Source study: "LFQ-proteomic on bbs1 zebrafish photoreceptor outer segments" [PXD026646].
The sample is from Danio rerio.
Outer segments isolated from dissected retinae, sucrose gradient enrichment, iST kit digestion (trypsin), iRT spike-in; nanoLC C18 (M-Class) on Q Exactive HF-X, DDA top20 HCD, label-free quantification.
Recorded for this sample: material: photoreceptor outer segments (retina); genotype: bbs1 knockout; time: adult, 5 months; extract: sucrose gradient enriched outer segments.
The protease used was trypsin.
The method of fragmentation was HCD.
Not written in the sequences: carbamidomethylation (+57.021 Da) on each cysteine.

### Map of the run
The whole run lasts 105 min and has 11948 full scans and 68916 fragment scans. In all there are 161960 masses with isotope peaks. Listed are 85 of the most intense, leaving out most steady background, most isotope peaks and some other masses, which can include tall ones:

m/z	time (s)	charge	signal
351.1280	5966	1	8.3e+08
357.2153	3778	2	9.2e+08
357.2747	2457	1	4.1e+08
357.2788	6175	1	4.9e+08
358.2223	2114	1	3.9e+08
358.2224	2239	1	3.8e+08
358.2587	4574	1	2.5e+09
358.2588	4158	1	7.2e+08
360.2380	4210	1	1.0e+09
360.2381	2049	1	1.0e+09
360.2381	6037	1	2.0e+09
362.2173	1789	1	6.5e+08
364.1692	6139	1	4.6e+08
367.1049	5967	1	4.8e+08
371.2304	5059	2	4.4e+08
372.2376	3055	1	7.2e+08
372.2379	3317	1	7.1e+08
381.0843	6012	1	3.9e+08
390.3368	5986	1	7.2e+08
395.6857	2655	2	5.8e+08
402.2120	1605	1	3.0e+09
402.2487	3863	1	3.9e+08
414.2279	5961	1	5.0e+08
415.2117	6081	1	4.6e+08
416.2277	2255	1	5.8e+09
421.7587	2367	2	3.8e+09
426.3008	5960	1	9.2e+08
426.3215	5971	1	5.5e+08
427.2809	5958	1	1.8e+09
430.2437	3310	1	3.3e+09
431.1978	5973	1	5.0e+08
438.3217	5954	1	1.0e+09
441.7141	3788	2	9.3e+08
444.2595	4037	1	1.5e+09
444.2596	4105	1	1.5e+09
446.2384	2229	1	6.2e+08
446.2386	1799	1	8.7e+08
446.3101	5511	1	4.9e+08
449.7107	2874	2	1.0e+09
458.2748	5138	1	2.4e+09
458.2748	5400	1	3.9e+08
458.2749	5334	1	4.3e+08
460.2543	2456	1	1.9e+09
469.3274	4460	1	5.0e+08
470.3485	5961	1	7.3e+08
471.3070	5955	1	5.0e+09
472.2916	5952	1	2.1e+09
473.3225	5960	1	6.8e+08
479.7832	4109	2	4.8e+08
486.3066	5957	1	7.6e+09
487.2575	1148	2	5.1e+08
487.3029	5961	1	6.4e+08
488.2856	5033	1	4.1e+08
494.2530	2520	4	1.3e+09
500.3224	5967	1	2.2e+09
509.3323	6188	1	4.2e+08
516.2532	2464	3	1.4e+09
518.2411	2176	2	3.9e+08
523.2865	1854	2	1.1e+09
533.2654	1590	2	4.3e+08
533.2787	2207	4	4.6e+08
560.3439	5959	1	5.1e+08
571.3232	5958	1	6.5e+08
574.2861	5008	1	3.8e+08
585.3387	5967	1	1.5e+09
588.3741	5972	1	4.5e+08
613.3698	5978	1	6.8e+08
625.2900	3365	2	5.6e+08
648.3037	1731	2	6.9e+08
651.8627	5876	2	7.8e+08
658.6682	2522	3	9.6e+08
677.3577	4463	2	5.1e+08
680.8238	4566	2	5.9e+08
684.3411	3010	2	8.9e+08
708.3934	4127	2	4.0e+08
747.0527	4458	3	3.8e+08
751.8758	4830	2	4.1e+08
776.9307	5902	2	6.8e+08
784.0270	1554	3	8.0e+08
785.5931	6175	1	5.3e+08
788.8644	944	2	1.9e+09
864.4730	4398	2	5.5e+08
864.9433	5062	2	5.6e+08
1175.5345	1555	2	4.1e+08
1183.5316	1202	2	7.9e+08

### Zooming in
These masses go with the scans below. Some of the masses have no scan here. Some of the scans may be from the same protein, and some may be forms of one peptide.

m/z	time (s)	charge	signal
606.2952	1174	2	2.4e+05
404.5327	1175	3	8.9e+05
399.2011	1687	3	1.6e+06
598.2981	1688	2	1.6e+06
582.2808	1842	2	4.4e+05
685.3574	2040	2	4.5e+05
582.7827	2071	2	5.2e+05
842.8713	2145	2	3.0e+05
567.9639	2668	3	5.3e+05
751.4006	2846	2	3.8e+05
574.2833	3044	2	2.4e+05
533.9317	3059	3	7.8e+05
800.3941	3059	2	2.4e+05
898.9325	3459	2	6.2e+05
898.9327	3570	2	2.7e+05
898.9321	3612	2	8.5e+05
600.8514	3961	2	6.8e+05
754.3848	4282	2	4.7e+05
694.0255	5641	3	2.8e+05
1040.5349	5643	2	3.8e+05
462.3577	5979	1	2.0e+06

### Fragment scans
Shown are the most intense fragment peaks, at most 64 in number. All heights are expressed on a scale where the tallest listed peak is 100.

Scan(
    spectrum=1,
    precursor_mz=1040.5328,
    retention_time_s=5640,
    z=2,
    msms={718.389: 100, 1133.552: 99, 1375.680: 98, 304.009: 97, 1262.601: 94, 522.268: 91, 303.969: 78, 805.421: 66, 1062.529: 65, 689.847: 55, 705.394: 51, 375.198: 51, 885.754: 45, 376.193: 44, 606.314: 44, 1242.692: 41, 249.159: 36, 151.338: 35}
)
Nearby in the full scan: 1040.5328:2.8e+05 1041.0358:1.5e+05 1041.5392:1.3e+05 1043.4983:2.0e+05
Peptide: LYTLDVLEAQESPVFNNK
ID confidence: 99%
Runners-up: none
Peak annotations: 718.389 (y6); 1133.552 (y10); 1375.680 (y12); 1262.601 (y11); 522.268 (y4); 805.421 (y7); 1062.529 (y9); 705.394 (b6); 375.198 (y3); 606.314 (b5); 249.159 (a2)

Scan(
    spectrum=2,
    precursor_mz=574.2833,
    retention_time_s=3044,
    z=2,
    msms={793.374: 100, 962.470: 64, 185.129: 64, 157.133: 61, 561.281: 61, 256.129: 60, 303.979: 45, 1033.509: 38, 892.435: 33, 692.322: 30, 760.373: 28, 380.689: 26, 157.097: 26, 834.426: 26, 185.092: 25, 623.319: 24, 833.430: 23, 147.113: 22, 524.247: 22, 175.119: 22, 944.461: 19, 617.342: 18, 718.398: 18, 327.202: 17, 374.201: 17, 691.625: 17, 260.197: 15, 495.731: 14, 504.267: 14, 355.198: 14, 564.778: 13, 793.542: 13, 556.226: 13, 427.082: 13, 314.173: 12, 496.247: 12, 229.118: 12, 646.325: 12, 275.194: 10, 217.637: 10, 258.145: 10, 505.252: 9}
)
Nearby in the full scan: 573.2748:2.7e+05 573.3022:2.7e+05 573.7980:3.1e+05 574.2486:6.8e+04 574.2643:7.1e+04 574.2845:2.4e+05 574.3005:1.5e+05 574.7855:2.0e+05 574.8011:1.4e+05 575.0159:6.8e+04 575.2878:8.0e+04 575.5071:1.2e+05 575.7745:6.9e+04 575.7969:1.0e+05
Peptide: SPAVTMPTMGR
ID confidence: 99%
Runners-up: none
Peak annotations: 793.374 (y7); 561.281 (y5); 256.129 (b3); 892.435 (y8); 692.322 (y6); 157.097 (a2); 185.092 (b2); 175.119 (y1); 327.202 (a4); 355.198 (b4)

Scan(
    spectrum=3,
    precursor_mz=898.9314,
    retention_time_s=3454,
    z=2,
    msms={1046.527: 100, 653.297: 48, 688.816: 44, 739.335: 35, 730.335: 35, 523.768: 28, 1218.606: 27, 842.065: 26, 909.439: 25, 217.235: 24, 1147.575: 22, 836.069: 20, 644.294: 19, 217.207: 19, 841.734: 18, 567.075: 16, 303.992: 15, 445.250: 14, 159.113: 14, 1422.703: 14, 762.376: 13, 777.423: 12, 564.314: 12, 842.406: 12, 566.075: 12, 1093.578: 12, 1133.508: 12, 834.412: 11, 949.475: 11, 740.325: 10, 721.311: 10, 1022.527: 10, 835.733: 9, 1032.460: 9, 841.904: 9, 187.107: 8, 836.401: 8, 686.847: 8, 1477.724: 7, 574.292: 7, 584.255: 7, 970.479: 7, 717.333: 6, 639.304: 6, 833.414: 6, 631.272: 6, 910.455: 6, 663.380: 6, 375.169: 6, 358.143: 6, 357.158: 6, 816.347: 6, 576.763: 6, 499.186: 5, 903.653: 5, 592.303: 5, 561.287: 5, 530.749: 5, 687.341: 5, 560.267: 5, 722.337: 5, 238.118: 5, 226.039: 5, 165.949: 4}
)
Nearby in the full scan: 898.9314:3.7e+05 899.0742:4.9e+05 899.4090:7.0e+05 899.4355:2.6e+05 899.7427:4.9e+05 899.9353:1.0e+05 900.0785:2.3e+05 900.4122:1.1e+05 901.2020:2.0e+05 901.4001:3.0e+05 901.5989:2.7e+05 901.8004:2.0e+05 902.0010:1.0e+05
Peptide: NPYGNGTAIFTTN[Deamidated]GAAAR
ID confidence: 85%
Runners-up: other, 15%
Peak annotations: 909.439 (y9); 644.294 (y7-NH3); 445.250 (y5); 1422.703 (y15); 762.376 (y8); 842.406 (y17²⁺ iso1); 1093.578 (y11); 1022.527 (y10); 841.904 (y17²⁺); 375.169 (b3); 358.143 (b3-NH3); 357.158 (b3-H2O)

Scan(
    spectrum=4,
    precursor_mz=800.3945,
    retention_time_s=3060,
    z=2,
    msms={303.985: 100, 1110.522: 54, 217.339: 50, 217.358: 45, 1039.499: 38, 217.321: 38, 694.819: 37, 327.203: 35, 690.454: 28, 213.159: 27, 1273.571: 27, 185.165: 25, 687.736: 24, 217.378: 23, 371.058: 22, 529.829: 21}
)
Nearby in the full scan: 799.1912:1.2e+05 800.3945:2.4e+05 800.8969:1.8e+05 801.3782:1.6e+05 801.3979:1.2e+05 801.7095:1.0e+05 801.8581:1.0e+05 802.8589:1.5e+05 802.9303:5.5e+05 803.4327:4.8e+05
Peptide: VLNYADGHFYTATK
ID confidence: 90%
Runners-up: none
Peak annotations: 1110.522 (y10); 1039.499 (y9); 327.203 (b3); 213.159 (b2); 1273.571 (y11); 185.165 (a2)

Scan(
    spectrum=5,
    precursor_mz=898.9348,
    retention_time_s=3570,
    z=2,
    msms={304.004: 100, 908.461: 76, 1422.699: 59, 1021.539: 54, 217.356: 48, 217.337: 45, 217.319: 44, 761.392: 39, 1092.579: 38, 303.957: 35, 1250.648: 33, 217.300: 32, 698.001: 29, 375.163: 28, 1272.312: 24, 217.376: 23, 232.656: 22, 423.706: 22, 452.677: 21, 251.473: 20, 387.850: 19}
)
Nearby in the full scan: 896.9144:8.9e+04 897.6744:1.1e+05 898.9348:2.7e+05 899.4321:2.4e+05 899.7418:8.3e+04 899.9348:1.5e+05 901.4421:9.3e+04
Peptide: NPYGN[Deamidated]GTAIFTTNGAAAR
ID confidence: 90%
Runners-up: none
Peak annotations: 908.461 (y9); 1422.699 (y15); 1021.539 (y10); 761.392 (y8); 1092.579 (y11); 1250.648 (y13); 375.163 (b3)

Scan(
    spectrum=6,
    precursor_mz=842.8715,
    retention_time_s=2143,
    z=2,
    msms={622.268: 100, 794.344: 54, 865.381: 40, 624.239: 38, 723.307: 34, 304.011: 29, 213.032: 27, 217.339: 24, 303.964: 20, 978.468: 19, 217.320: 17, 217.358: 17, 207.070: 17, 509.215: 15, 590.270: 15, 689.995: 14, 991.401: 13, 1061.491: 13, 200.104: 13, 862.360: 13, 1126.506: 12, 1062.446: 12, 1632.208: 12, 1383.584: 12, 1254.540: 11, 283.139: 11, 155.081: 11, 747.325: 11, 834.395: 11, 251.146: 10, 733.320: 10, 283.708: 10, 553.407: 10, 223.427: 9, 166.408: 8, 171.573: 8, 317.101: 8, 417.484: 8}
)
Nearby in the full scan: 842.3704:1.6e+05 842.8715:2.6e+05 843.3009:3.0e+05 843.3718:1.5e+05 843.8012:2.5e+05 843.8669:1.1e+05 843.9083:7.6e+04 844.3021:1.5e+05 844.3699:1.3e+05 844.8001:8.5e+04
Peptide: ATQEEM[Oxidation]LAAVDSCSR selected as M+1
ID confidence: 99%
Runners-up: none
Peak annotations: 794.344 (y7); 865.381 (y8); 624.239 (y5); 723.307 (y6); 978.468 (y9); 509.215 (y4); 1383.584 (y12); 1254.540 (y11); 283.139 (b3-H2O); 155.081 (b2-H2O); 747.325 (y13-H2O²⁺)

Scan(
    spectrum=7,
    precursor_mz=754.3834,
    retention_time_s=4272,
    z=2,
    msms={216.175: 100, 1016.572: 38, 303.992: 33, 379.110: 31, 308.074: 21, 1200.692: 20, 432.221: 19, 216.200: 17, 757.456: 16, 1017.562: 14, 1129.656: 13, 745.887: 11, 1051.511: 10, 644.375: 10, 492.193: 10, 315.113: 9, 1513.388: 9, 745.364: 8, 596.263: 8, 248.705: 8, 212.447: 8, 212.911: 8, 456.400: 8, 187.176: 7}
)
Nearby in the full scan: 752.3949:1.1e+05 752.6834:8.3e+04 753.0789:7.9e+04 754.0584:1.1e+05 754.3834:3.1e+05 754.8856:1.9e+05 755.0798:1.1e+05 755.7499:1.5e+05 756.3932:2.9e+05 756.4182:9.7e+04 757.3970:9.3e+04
Peptide: CM[Oxidation]ALSTAILVGEAR
ID confidence: 90%
Runners-up: none
Peak annotations: 1016.572 (y10); 379.110 (b3); 308.074 (b2); 1200.692 (y12); 432.221 (y4); 757.456 (y7); 1129.656 (y11); 644.375 (y6); 492.193 (b4); 315.113 (b3-CH4SO)

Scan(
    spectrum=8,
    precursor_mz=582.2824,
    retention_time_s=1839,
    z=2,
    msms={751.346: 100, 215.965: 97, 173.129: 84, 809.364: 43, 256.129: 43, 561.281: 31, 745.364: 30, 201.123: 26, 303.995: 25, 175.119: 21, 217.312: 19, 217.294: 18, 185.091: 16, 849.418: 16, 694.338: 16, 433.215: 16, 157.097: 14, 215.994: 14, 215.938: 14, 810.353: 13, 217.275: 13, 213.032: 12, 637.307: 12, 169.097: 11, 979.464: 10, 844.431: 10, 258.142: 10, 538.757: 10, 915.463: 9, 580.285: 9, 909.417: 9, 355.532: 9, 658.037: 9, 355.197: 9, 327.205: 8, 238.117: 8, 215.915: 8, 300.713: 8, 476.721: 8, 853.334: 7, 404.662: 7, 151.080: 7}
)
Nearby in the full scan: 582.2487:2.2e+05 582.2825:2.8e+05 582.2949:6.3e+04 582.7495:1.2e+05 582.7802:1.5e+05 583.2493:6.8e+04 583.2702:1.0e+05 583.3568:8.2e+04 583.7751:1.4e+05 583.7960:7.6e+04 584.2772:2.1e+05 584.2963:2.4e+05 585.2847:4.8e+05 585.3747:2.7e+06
Relative to scan 2, the neutral mass is about 16.00 Da heavier. Shared peaks include scan 2's b2, b3, b4, y1 and y5. Moved by the same mass: that scan's y7 to 809.364.
Peptide: SPAVTM[Oxidation]PTMGR
ID confidence: 98%
Runners-up: none
Peak annotations: 809.364 (y7); 256.129 (b3); 561.281 (y5); 745.364 (y7-CH4SO); 175.119 (y1); 185.091 (b2); 157.097 (a2); 979.464 (y9); 844.431 (y8-CH4SO); 355.197 (b4); 327.205 (a4); 238.117 (b3-H2O)

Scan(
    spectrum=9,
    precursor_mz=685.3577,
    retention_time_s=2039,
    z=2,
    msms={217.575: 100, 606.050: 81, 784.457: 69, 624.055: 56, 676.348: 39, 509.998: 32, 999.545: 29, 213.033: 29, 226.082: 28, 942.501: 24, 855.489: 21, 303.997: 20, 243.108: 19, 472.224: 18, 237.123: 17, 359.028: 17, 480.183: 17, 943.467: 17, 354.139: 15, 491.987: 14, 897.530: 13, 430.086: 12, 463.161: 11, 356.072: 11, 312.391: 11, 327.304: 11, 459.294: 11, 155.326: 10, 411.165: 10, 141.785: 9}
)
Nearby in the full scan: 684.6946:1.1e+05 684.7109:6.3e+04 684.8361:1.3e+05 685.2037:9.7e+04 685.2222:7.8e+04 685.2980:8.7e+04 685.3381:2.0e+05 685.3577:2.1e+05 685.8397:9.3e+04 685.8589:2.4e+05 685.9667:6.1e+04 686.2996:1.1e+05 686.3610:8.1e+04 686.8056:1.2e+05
Peptide: QNQGSAPEVQALK
ID confidence: 90%
Runners-up: none
Peak annotations: 784.457 (y7); 676.348 (precursor-H2O²⁺); 999.545 (y10); 226.082 (b2-NH3); 855.489 (y8); 243.108 (b2); 354.139 (b3-NH3); 459.294 (y4); 411.165 (b4-NH3)

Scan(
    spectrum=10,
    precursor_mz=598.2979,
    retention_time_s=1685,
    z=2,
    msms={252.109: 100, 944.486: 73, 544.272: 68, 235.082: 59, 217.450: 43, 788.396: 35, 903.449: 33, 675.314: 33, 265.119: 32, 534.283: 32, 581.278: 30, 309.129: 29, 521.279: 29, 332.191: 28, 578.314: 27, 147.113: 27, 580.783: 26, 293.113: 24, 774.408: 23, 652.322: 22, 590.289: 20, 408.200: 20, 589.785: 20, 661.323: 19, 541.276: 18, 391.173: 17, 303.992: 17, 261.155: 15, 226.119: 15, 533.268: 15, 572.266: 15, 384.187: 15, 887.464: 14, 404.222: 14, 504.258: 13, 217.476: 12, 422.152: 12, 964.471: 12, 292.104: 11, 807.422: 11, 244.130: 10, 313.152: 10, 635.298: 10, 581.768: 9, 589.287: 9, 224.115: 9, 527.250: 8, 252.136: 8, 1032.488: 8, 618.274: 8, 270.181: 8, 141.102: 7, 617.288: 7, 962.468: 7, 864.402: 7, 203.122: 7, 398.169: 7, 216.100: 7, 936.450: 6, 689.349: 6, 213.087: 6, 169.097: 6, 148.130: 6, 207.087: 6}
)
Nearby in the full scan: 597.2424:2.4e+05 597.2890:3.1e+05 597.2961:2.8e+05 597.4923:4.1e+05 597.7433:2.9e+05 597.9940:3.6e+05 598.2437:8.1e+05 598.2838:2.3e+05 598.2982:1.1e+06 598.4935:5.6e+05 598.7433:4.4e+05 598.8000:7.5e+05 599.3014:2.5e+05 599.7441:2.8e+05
Peptide: NHGVIMPDANK
ID confidence: 99%
Runners-up: none
Peak annotations: 252.109 (b2); 944.486 (y9); 544.272 (y5); 235.082 (b2-NH3); 788.396 (y7); 675.314 (y6); 309.129 (b3); 521.279 (b5); 332.191 (y3); 147.113 (y1); 652.322 (b6); 590.289 (precursor-NH3²⁺ iso1); 408.200 (b4); 589.785 (precursor-NH3²⁺); 541.276 (y10²⁺); 391.173 (b4-NH3); 261.155 (y2); 887.464 (y8); 504.258 (b5-NH3); 292.104 (b3-NH3); 244.130 (y2-NH3); 635.298 (b6-NH3); 589.287 (precursor-H2O²⁺); 224.115 (a2); 527.250 (y5-NH3); 252.136 (b5-H2O²⁺); 270.181 (internal GVI); 864.402 (b8); 398.169 (internal PDAN); 213.087 (internal PD)

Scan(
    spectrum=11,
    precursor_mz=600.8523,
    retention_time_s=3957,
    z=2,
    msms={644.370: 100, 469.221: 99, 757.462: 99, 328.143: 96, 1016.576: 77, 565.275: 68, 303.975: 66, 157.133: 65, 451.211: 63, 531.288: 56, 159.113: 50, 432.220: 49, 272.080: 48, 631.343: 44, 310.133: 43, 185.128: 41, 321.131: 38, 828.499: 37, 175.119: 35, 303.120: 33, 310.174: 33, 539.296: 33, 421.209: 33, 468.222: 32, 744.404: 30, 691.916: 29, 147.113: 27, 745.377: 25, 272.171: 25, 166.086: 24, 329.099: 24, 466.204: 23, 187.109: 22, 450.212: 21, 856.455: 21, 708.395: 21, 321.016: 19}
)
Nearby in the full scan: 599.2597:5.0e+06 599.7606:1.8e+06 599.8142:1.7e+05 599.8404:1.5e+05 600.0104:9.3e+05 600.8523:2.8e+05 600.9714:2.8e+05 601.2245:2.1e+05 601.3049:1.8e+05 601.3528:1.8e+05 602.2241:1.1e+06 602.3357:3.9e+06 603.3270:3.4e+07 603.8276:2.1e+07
Compared with scan 7, the neutral mass is about 307.06 Da lighter. The peaks in common include that scan's y4, y6, y7 and y10. Shifted by that mass: that scan's b4 to 185.128 (b2 here).
Peptide: ALSTAILVGEAR
ID confidence: 99%
Runners-up: none
Peak annotations: 644.370 (y6); 757.462 (y7); 1016.576 (y10); 157.133 (a2); 531.288 (y5); 432.220 (y4); 185.128 (b2); 828.499 (y8); 175.119 (y1)

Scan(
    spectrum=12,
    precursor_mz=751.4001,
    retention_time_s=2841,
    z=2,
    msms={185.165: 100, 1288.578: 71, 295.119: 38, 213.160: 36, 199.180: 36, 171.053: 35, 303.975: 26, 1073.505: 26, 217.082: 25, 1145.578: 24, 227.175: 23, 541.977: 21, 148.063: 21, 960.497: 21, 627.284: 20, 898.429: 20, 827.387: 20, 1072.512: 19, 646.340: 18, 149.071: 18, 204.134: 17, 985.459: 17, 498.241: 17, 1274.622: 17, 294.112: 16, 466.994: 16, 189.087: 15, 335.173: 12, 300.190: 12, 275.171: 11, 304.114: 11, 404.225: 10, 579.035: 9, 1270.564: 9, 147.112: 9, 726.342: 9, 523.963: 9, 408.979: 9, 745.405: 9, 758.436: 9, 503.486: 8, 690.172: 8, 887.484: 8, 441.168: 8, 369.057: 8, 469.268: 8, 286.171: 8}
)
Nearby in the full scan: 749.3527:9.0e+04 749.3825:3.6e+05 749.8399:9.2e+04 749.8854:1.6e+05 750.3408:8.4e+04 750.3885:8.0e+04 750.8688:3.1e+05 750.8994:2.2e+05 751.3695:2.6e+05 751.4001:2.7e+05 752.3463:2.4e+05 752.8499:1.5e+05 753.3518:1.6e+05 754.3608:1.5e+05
Peptide: LLEGQSQVEELQK selected as M+1
ID confidence: 99%
Runners-up: none
Peak annotations: 199.180 (a2); 1145.578 (y10); 227.175 (b2); 960.497 (y8); 646.340 (y5); 1274.622 (y11); 275.171 (y2); 147.112 (y1); 745.405 (y6)

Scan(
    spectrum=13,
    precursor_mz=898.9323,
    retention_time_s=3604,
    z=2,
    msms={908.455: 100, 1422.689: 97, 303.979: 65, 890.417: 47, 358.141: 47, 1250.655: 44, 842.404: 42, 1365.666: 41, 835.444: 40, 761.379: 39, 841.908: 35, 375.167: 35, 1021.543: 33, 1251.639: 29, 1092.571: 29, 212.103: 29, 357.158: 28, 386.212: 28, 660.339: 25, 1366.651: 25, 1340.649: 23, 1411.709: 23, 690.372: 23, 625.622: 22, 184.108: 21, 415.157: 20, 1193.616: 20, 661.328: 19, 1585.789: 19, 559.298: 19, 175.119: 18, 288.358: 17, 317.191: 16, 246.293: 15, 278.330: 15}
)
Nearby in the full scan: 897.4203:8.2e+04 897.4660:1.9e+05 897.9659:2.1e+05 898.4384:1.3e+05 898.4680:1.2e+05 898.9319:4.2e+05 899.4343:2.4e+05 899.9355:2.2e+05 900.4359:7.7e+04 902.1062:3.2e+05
The same precursor as scan 3, but 3 min later. A modification may sit on another residue here, which would move the fragments between the two sites. Recurring here: that scan's b3, y15 and y17²⁺.
Peptide: NPYGN[Deamidated]GTAIFTTNGAAAR
ID confidence: 98%
Runners-up: none
Peak annotations: 908.455 (y9); 1422.689 (y15); 890.417 (precursor-NH3²⁺); 358.141 (b3-NH3); 1250.655 (y13); 842.404 (y17²⁺ iso1); 1365.666 (y14); 761.379 (y8); 841.908 (y17²⁺); 375.167 (b3); 1021.543 (y10); 1092.571 (y11); 212.103 (b2); 357.158 (b3-H2O); 660.339 (y7); 184.108 (a2); 415.157 (b4-NH3); 1193.616 (y12); 1585.789 (y16); 559.298 (y6); 175.119 (y1); 317.191 (y3)

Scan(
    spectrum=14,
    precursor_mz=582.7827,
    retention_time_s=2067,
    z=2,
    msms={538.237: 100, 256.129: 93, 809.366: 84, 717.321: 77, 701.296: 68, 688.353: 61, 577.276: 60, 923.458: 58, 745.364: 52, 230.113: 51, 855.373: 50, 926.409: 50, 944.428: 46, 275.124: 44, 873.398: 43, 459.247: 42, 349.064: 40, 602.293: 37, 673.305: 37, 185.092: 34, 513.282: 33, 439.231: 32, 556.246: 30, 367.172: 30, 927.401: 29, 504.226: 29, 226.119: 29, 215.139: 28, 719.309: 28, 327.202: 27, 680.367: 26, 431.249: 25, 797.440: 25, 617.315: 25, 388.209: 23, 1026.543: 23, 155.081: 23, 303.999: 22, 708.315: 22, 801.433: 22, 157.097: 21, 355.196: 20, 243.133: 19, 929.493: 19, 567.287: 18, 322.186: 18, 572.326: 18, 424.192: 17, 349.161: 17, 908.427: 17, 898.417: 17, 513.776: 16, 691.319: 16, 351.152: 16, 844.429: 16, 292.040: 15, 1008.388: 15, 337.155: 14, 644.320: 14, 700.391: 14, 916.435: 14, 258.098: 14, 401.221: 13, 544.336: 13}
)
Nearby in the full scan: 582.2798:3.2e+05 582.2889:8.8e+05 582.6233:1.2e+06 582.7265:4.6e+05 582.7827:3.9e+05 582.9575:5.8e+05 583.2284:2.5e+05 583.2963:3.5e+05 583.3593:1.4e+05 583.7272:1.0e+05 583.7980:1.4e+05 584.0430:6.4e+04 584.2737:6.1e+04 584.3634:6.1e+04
Peptide: SPAVTMPTM[Oxidation]GR selected as M+1
ID confidence: 98%
Runners-up: none
Peak annotations: 256.129 (b3); 809.366 (y7); 577.276 (y5); 745.364 (y7-CH4SO); 185.092 (b2); 327.202 (a4); 708.315 (y6); 157.097 (a2); 355.196 (b4); 908.427 (y8); 844.429 (y8-CH4SO); 644.320 (y6-CH4SO)

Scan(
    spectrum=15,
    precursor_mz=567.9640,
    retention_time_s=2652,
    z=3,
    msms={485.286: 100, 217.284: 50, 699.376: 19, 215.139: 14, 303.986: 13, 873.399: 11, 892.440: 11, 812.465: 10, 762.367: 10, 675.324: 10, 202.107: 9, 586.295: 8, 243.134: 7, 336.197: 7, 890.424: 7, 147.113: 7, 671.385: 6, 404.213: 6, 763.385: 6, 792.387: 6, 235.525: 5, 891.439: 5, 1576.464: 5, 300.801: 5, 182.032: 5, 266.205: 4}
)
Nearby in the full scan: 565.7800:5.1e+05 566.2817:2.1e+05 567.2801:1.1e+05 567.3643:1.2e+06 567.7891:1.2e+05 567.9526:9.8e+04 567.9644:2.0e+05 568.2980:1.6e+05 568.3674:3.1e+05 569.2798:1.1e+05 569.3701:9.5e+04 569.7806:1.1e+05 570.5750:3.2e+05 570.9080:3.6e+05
Peptide: ERVNSLIQSGVDEGAK
ID confidence: 90%
Runners-up: none
Peak annotations: 699.376 (b6); 873.399 (y9-NH3); 812.465 (b7); 762.367 (y8); 675.324 (y7); 586.295 (b5); 890.424 (y9); 147.113 (y1); 671.385 (a6); 404.213 (y4)

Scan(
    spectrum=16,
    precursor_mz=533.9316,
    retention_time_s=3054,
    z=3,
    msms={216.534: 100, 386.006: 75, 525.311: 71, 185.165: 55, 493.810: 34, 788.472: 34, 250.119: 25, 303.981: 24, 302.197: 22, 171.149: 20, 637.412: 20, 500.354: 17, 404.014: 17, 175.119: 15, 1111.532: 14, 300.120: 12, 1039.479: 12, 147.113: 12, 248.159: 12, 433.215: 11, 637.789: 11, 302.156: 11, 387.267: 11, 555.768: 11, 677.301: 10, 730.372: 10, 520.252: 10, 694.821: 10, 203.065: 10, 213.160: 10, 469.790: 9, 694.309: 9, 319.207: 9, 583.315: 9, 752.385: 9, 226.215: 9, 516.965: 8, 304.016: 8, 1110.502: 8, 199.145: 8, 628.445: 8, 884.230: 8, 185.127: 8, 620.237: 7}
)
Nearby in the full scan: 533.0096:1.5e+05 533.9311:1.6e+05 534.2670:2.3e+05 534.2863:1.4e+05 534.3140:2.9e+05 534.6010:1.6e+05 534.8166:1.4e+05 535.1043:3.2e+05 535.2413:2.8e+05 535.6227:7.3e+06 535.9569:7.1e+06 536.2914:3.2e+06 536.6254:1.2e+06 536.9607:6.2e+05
Same neutral mass as scan 4, in a different charge state and at about the same time. Shared peaks include scan 4's b2, y9 and y10.
Peptide: VLNYADGHFYTATK
ID confidence: 99%
Runners-up: none
Peak annotations: 185.165 (a2); 1039.479 (y9); 147.113 (y1); 248.159 (y2); 555.768 (y10²⁺); 730.372 (y6); 520.252 (y9²⁺); 213.160 (b2); 694.309 (y12²⁺); 583.315 (y5); 1110.502 (y10)

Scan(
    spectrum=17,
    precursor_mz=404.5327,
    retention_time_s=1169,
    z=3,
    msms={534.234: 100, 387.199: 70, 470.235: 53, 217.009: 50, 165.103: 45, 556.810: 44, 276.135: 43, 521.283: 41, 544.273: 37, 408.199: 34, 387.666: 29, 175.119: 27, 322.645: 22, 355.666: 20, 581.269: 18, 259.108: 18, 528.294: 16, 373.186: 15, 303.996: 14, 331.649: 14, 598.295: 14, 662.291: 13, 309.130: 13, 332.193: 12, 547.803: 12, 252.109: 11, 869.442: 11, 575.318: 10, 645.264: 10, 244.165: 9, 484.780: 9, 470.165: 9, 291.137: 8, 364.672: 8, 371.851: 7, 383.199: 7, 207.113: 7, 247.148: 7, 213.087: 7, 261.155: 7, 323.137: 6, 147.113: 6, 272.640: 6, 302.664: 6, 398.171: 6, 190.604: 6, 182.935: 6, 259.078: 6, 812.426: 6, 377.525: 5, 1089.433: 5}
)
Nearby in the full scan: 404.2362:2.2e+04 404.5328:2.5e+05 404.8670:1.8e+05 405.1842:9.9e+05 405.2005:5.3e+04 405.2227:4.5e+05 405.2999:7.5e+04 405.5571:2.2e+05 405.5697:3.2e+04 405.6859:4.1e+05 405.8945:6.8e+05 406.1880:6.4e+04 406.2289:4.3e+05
Compared with scan 10, this peptide measures about 16.00 Da heavier. The peaks in common include that scan's b2, b3, b4, b5, y1, y2, y3 and y5.
Peptide: NHGVIM[Oxidation]PDANK
ID confidence: 99%
Runners-up: none
Peak annotations: 521.283 (b5); 544.273 (y5); 408.199 (b4); 309.130 (b3); 332.193 (y3); 252.109 (b2); 383.199 (precursor-CH4SO³⁺); 261.155 (y2); 147.113 (y1); 272.640 (y5²⁺)

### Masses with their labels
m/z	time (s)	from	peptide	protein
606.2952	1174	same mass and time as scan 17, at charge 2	NHGVIM[Oxidation]PDANK	aldh6a1
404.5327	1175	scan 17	NHGVIM[Oxidation]PDANK	aldh6a1
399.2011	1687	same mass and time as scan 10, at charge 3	NHGVIMPDANK	aldh6a1
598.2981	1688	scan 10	NHGVIMPDANK	aldh6a1
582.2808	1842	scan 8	SPAVTM[Oxidation]PTMGR	aldh6a1
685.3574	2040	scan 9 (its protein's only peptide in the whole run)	QNQGSAPEVQALK	hook3 (rests on one peptide)
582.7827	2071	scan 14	SPAVTMPTM[Oxidation]GR selected as M+1	aldh6a1
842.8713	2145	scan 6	ATQEEM[Oxidation]LAAVDSCSR selected as M+1	aldh6a1
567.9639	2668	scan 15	ERVNSLIQSGVDEGAK	aldh6a1
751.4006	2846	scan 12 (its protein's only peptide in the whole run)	LLEGQSQVEELQK selected as M+1	hook3 (rests on one peptide)
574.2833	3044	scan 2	SPAVTMPTMGR	aldh6a1
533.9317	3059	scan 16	VLNYADGHFYTATK	dhrs11b.2
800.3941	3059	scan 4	VLNYADGHFYTATK	dhrs11b.2
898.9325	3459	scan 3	NPYGNGTAIFTTN[Deamidated]GAAAR	aldh6a1
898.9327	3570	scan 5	NPYGN[Deamidated]GTAIFTTNGAAAR	aldh6a1
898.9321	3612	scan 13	NPYGN[Deamidated]GTAIFTTNGAAAR	aldh6a1
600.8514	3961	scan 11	ALSTAILVGEAR	aldh6a1
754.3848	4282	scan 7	CM[Oxidation]ALSTAILVGEAR	aldh6a1
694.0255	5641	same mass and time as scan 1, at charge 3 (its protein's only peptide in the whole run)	LYTLDVLEAQESPVFNNK	vps25 (rests on one peptide)
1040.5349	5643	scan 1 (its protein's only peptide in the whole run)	LYTLDVLEAQESPVFNNK	vps25 (rests on one peptide)
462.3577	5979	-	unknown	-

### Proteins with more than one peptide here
- Scans 2, 3, 5, 6, 7, 8, 10, 11, 13, 14, 15 and 17: 7 peptides of Methylmalonate-semialdehyde/malonate-semialdehyde dehydrogenase [acylating], mitochondrial (aldh6a1, Q6DHT4). These scans cover residues 64-78, 278-288, 307-320, 355-370, 431-448 and 515-525 of its 525 residues.
- Scans 9 and 12: 2 peptides of Protein Hook homolog 3 isoform X1 (hook3, A0AC58JN28). These scans cover residues 551-563 and 673-685 of its 769 residues.